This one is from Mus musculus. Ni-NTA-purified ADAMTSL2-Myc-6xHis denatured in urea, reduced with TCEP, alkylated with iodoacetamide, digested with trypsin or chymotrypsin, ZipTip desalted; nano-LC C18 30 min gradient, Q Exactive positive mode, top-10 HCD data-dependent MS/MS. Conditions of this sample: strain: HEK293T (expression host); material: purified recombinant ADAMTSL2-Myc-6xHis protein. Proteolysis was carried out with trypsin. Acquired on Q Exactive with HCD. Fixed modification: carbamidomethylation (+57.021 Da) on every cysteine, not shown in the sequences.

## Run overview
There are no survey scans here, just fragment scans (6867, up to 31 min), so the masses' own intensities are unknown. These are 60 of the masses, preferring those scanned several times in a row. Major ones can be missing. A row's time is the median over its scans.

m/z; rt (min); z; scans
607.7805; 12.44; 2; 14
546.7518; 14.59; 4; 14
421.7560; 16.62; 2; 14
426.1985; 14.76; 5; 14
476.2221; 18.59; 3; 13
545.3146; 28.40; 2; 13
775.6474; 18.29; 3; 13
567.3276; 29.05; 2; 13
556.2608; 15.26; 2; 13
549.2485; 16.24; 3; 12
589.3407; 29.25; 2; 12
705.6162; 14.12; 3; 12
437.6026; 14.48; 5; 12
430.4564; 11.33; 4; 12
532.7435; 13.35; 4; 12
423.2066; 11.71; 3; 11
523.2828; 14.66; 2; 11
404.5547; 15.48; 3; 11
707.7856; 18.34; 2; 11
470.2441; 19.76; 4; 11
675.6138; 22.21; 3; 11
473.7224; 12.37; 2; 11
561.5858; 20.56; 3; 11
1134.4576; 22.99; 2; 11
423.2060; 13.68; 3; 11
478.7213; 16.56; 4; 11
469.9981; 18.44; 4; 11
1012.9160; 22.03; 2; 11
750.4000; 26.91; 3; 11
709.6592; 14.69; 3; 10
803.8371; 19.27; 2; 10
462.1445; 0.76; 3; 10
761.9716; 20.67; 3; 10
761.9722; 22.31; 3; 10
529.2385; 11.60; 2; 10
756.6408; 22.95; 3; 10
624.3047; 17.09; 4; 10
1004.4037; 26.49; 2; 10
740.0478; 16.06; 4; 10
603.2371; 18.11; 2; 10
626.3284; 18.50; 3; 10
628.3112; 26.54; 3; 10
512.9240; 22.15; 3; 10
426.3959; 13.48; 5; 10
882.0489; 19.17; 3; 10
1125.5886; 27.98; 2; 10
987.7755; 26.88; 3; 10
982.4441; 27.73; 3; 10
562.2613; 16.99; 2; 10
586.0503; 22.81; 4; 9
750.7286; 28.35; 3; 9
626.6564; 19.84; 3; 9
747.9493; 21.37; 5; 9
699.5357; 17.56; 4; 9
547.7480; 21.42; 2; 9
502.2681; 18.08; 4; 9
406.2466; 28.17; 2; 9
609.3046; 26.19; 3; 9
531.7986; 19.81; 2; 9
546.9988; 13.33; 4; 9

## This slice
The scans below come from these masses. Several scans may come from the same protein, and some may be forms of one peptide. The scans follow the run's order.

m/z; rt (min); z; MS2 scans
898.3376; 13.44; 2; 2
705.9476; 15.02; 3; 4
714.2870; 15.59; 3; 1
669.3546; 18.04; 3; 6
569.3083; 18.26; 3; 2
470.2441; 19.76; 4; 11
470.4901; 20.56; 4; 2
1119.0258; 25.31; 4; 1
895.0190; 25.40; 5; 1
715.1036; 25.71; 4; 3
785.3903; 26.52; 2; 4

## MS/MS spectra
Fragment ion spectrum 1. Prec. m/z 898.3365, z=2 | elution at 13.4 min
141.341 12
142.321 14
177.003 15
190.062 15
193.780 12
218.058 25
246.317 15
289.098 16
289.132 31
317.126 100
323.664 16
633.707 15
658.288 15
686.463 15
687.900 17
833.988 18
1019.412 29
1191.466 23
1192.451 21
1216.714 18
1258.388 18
Marked peaks: b3 at 317.13 | a3 at 289.13 | y10 at 1019.41 | b2 at 218.06 | y12 at 1191.47 | int. CQ at 289.10 | a2 at 190.06
Assignment: CGVCQGDGSSCTHVTGN, favoured, 80%
Source protein: ADAMTS-like protein 2 (Adamtsl2, Q7TSK7), if the peptide is right

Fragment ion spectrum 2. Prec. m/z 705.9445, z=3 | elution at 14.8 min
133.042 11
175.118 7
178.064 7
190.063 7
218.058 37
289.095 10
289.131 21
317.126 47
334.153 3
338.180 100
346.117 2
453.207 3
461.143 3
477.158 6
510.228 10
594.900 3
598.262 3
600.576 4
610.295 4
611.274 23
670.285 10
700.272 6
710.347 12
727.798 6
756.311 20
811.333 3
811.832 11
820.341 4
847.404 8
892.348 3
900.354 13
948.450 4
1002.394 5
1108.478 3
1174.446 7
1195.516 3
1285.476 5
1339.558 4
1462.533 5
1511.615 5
Marked peaks: y2 at 338.18 | b3 at 317.13 | b2 at 218.06 | y5 at 611.27 | a3 at 289.13 | y14++ at 756.31 | y16++ at 900.35 | y6 at 710.35 | a1 at 133.04 | y15-NH3++ at 811.83 | y4 at 510.23 | y12++ at 670.29 | int. CQ at 289.10 | y7 at 847.40 | y1 at 175.12 | a2 at 190.06 | b4 at 477.16 | p-NH3+++ at 700.27 | y13++ at 727.80 | y14 at 1511.62 | y8 at 948.45 | y12 at 1339.56 | y15++ at 820.34 | y16+++ at 600.58 | y10 at 1195.52 | y3 at 453.21 | y15-H2O++ at 811.33 | y10++ at 598.26 | y9 at 1108.48 | int. CQGD at 461.14 | int. CQG at 346.12
Assignment: CGVCQGDGSSCTHVTGN[+0.9840]YR, secure, 99%
Source protein: ADAMTS-like protein 2 (Adamtsl2, Q7TSK7)

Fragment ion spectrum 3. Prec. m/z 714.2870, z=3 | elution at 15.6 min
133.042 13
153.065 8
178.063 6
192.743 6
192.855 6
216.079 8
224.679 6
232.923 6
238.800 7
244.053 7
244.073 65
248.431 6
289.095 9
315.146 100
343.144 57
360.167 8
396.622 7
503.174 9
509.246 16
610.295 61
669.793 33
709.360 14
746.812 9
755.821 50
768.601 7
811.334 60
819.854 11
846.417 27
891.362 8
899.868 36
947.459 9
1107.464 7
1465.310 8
Marked peaks: a3 at 315.15 | b2 at 244.07 | y5 at 610.30 | y15-NH3++ at 811.33 | b3 at 343.14 | y14++ at 755.82 | y16++ at 899.87 | y12++ at 669.79 | y7 at 846.42 | y4 at 509.25 | y6 at 709.36 | immonium C(cam) at 133.04 | y15++ at 819.85 | y8 at 947.46 | y14-H2O++ at 746.81 | b4 at 503.17 | int. CQ at 289.10 | y16-NH3++ at 891.36 | a2 at 216.08
Assignment: [+26.0157]-CGVCQGDGSSCTHVTGNYR, probable, 90%
Source protein: ADAMTS-like protein 2 (Adamtsl2, Q7TSK7)

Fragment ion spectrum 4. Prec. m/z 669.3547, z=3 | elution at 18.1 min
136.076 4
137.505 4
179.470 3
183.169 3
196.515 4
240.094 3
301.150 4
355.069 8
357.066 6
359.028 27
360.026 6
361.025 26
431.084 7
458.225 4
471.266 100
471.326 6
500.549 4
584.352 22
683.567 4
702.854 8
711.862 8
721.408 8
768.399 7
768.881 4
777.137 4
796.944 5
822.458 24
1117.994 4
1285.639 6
Marked peaks: y5 at 471.27 | y8 at 822.46 | y6 at 584.35 | b13++ at 711.86 | y7 at 721.41 | b13-H2O++ at 702.85 | b14++ at 768.40 | b12 at 1285.64 | b3 at 301.15 | immonium Y at 136.08
Assignment: KGN[+0.9840]NHLGYSLVTHIPAGAR, favoured, 65%; or KGNN[+0.9840]HLGYSLVTHIPAGAR, outside chance, 15%
Source protein: ADAMTS-like protein 2 (Adamtsl2, Q7TSK7)

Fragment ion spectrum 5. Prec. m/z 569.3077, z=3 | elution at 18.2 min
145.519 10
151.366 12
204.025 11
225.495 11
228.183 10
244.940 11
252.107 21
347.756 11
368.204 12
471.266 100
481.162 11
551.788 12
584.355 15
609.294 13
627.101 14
Marked peaks: y5 at 471.27 | b2 at 252.11 | y6 at 584.36
Assignment: NHLGYSLVTHIPAGAR, uncertain, 60%
Source protein: ADAMTS-like protein 2 (Adamtsl2, Q7TSK7), if the peptide is right

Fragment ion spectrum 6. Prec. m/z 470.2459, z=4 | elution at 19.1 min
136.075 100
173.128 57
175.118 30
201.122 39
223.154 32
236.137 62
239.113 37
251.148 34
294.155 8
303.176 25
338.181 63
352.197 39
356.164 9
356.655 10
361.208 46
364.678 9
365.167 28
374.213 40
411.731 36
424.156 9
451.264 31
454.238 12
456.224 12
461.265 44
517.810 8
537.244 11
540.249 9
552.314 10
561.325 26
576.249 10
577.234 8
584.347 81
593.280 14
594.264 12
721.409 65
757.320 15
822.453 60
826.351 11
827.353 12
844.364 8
Marked peaks: immonium Y at 136.08 | y6 at 584.35 | y7 at 721.41 | int. VTH at 338.18 | y5++ at 236.14 | y8 at 822.45 | int. SL-CO at 173.13 | y7++ at 361.21 | y9++ at 461.27 | y4 at 374.21 | int. SL at 201.12 | int. THI at 352.20 | int. TH at 239.11 | y8++ at 411.73 | int. HL at 251.15 | int. HL-CO at 223.15 | int. LVTH at 451.26 | y1 at 175.12 | y11++ at 561.33 | y3 at 303.18 | b7 at 757.32 | y5-NH3 at 454.24 | b6 at 594.26 | b5 at 537.24 | b8-H2O at 826.35 | b6-H2O at 576.25 | y11-H2O++ at 552.31 | b4 at 424.16 | b8 at 844.36 | b6-NH3 at 577.23 | y10++ at 517.81
Assignment: GNN[+0.9840]HLGYSLVTHIPAGAR, uncertain, 50%; or GN[+0.9840]NHLGYSLVTHIPAGAR, uncertain, 45%
Source protein: ADAMTS-like protein 2 (Adamtsl2, Q7TSK7)

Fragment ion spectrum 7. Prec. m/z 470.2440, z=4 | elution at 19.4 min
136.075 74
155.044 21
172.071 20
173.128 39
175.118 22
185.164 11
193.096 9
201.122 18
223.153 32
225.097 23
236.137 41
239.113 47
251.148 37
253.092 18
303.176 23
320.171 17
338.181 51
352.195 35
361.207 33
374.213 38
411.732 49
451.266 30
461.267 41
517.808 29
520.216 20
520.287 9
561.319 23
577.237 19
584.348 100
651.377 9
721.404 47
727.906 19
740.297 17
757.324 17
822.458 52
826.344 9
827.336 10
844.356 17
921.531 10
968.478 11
Marked peaks: y6 at 584.35 | immonium Y at 136.08 | y8 at 822.46 | int. VTH at 338.18 | y8++ at 411.73 | int. TH at 239.11 | y7 at 721.40 | y5++ at 236.14 | y9++ at 461.27 | int. SL-CO at 173.13 | y4 at 374.21 | int. HL at 251.15 | int. THI at 352.20 | y7++ at 361.21 | int. HL-CO at 223.15 | int. LVTH at 451.27 | y10++ at 517.81 | y11++ at 561.32 | y3 at 303.18 | int. N[+0.9840]H-CO at 225.10 | y1 at 175.12 | b2-NH3 at 155.04 | b2 at 172.07 | b5-NH3 at 520.22 | b6-NH3 at 577.24 | y14++ at 727.91 | int. N[+0.9840]H at 253.09 | int. SL at 201.12 | b7 at 757.32 | int. VTH-H2O at 320.17 | b8 at 844.36 | b7-NH3 at 740.30 | b8-NH3 at 827.34 | y9 at 921.53 | b8-H2O at 826.34
Assignment: GNN[+0.9840]HLGYSLVTHIPAGAR, probable, 85%; or GN[+0.9840]NHLGYSLVTHIPAGAR, outside chance, 10%
Source protein: ADAMTS-like protein 2 (Adamtsl2, Q7TSK7)

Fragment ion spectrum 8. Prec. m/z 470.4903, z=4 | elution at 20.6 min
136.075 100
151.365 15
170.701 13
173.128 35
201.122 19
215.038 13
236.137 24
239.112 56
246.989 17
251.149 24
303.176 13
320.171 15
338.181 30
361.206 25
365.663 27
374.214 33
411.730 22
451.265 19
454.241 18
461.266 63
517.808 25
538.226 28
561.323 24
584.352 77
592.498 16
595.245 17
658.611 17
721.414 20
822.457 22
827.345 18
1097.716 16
Relative to scan 7, the neutral mass is about 0.99 Da heavier. Shared peaks include that scan's y6, y7, y7++, y8, y8++, y9++, y10++ and y11++.
Marked peaks: immonium Y at 136.08 | y6 at 584.35 | y9++ at 461.27 | int. TH at 239.11 | int. SL-CO at 173.13 | y4 at 374.21 | int. VTH at 338.18 | b5 at 538.23 | y10++ at 517.81 | y7++ at 361.21 | int. HL at 251.15 | y11++ at 561.32 | y5++ at 236.14 | y8 at 822.46 | y8++ at 411.73 | y7 at 721.41 | int. LVTH at 451.27 | int. SL at 201.12 | y5-NH3 at 454.24 | b6 at 595.25 | int. VTH-H2O at 320.17 | y3 at 303.18
Assignment: GN[+0.9840]N[+0.9840]HLGYSLVTHIPAGAR, probable, 95%
Source protein: ADAMTS-like protein 2 (Adamtsl2, Q7TSK7)

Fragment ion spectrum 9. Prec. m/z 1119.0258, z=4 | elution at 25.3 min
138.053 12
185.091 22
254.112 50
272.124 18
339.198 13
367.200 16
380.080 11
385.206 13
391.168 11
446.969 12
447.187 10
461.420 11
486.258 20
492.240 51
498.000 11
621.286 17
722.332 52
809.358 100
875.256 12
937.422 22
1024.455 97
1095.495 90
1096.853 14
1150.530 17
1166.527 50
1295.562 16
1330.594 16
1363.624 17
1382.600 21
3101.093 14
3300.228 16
Marked peaks: y7 at 809.36 | y9 at 1024.46 | y10 at 1095.50 | y6 at 722.33 | y4 at 492.24 | b3-H2O at 254.11 | y11 at 1166.53 | y8 at 937.42 | b2 at 185.09 | y13 at 1382.60 | b5 at 486.26 | b3 at 272.12 | y5 at 621.29 | b4-H2O at 367.20 | y12 at 1295.56 | b4 at 385.21
Assignment: SPSITFEYTLLQSPHM[+15.9949]HHLPPVYYSFSEAASQSTESTER selected as M+2, favoured, 75%; or SPSITFEYTLLQSPH[+15.9949]MHHLPPVYYSFSEAASQSTESTER selected as M+2, outside chance, 5%; or SPSITFEYTLLQSPHMH[+15.9949]HLPPVYYSFSEAASQSTESTER selected as M+2, outside chance, 5%; or SPSITFEYTLLQSPHMHH[+15.9949]LPPVYYSFSEAASQSTESTER selected as M+2, outside chance, 5%
Source protein: ADAMTS-like protein 2 (Adamtsl2, Q7TSK7)

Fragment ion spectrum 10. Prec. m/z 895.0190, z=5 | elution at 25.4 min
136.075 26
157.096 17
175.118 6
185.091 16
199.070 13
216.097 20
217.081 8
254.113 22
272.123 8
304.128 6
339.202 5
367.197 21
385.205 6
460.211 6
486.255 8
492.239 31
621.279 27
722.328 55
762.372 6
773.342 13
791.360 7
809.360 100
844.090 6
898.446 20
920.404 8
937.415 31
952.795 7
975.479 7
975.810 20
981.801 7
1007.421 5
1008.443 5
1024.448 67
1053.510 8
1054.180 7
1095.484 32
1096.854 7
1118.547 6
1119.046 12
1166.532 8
Marked peaks: y7 at 809.36 | y9 at 1024.45 | y6 at 722.33 | y10 at 1095.48 | y8 at 937.42 | y4 at 492.24 | y5 at 621.28 | immonium Y at 136.08 | b3-H2O at 254.11 | b4-H2O at 367.20 | int. QS at 216.10 | a2 at 157.10 | b2 at 185.09 | int. SE-H2O at 199.07 | b19++ M+1 at 1119.05 | int. SE at 217.08 | y11 at 1166.53 | b5 at 486.26 | b3 at 272.12 | y1 at 175.12 | b7 at 762.37 | b19++ at 1118.55 | b4 at 385.21 | y8-H2O++ at 460.21 | y9-NH3 at 1007.42
Assignment: SPSITFEYTLLQSPHM[+15.9949]HHLPPVYYSFSEAASQSTESTER, probable, 85%
Source protein: ADAMTS-like protein 2 (Adamtsl2, Q7TSK7)

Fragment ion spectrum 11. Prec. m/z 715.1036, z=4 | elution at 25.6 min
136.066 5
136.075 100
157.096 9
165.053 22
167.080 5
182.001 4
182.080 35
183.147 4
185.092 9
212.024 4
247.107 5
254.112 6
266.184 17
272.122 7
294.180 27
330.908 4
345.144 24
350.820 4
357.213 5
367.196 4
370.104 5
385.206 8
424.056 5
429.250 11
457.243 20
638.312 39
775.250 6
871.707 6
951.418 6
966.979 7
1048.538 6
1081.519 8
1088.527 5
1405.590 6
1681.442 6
Against scan 10, the neutral mass is about 1613.67 Da lighter. Recurring here: that scan's b2, b3 and b4.
Marked peaks: immonium Y at 136.08 | y5 at 638.31 | y1 at 182.08 | int. PPV at 294.18 | y2 at 345.14 | int. PPVY at 457.24 | b2 at 185.09 | a2 at 157.10 | b4 at 385.21 | b3 at 272.12 | y16++ at 966.98 | y17++ at 1048.54 | b3-H2O at 254.11 | b2-H2O at 167.08 | a4 at 357.21 | b4-H2O at 367.20
Assignment: SPSITFEYTLLQSPHMHHLPPVYY, probable, 90%
Source protein: ADAMTS-like protein 2 (Adamtsl2, Q7TSK7)

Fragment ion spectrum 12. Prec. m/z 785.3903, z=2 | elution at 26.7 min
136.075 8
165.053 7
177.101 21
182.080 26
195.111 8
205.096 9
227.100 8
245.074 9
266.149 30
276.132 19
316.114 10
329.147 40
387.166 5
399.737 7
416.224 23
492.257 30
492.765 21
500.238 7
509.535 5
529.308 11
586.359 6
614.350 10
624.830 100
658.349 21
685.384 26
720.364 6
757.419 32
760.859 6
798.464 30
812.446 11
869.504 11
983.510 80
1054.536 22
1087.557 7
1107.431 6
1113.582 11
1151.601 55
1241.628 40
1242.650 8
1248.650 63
Marked peaks: y2 at 329.15 | b13 at 1241.63 | b8 at 798.46 | b7 at 685.38 | y1 at 182.08 | b10++ at 492.77 | int. AGF at 276.13 | b11 at 1113.58 | b9 at 869.50 | int. ADE at 316.11 | b6 at 614.35 | immonium Y at 136.08 | b8++ at 399.74
Assignment: KSADVLALADEAGFY, secure, 99%
Source protein: ADAMTS-like protein 2 (Adamtsl2, Q7TSK7)

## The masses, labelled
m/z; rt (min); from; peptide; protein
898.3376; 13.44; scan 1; CGVCQGDGSSCTHVTGN (uncertain); Adamtsl2, if the peptide is right
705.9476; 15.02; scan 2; CGVCQGDGSSCTHVTGN[+0.9840]YR; Adamtsl2
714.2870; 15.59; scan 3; [+26.0157]-CGVCQGDGSSCTHVTGNYR; Adamtsl2
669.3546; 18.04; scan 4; KGN[+0.9840]NHLGYSLVTHIPAGAR (site uncertain); Adamtsl2
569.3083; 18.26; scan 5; NHLGYSLVTHIPAGAR (uncertain); Adamtsl2, if the peptide is right
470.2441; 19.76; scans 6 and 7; GNN[+0.9840]HLGYSLVTHIPAGAR (site uncertain); Adamtsl2
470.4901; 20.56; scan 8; GN[+0.9840]N[+0.9840]HLGYSLVTHIPAGAR; Adamtsl2
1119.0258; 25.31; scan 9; SPSITFEYTLLQSPHM[+15.9949]HHLPPVYYSFSEAASQSTESTER selected as M+2 (site uncertain); Adamtsl2
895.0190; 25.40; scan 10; SPSITFEYTLLQSPHM[+15.9949]HHLPPVYYSFSEAASQSTESTER; Adamtsl2
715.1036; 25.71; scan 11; SPSITFEYTLLQSPHMHHLPPVYY; Adamtsl2
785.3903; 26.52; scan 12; KSADVLALADEAGFY; Adamtsl2

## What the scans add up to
- Scans 2, 3, 4, 6, 7, 8, 9, 10, 11 and 12: 6 peptides of ADAMTS-like protein 2 (Adamtsl2, Q7TSK7). These scans cover residues 203-240, 249-263 and 321-359 of its 957 residues. Scans 1 and 5 may belong here too.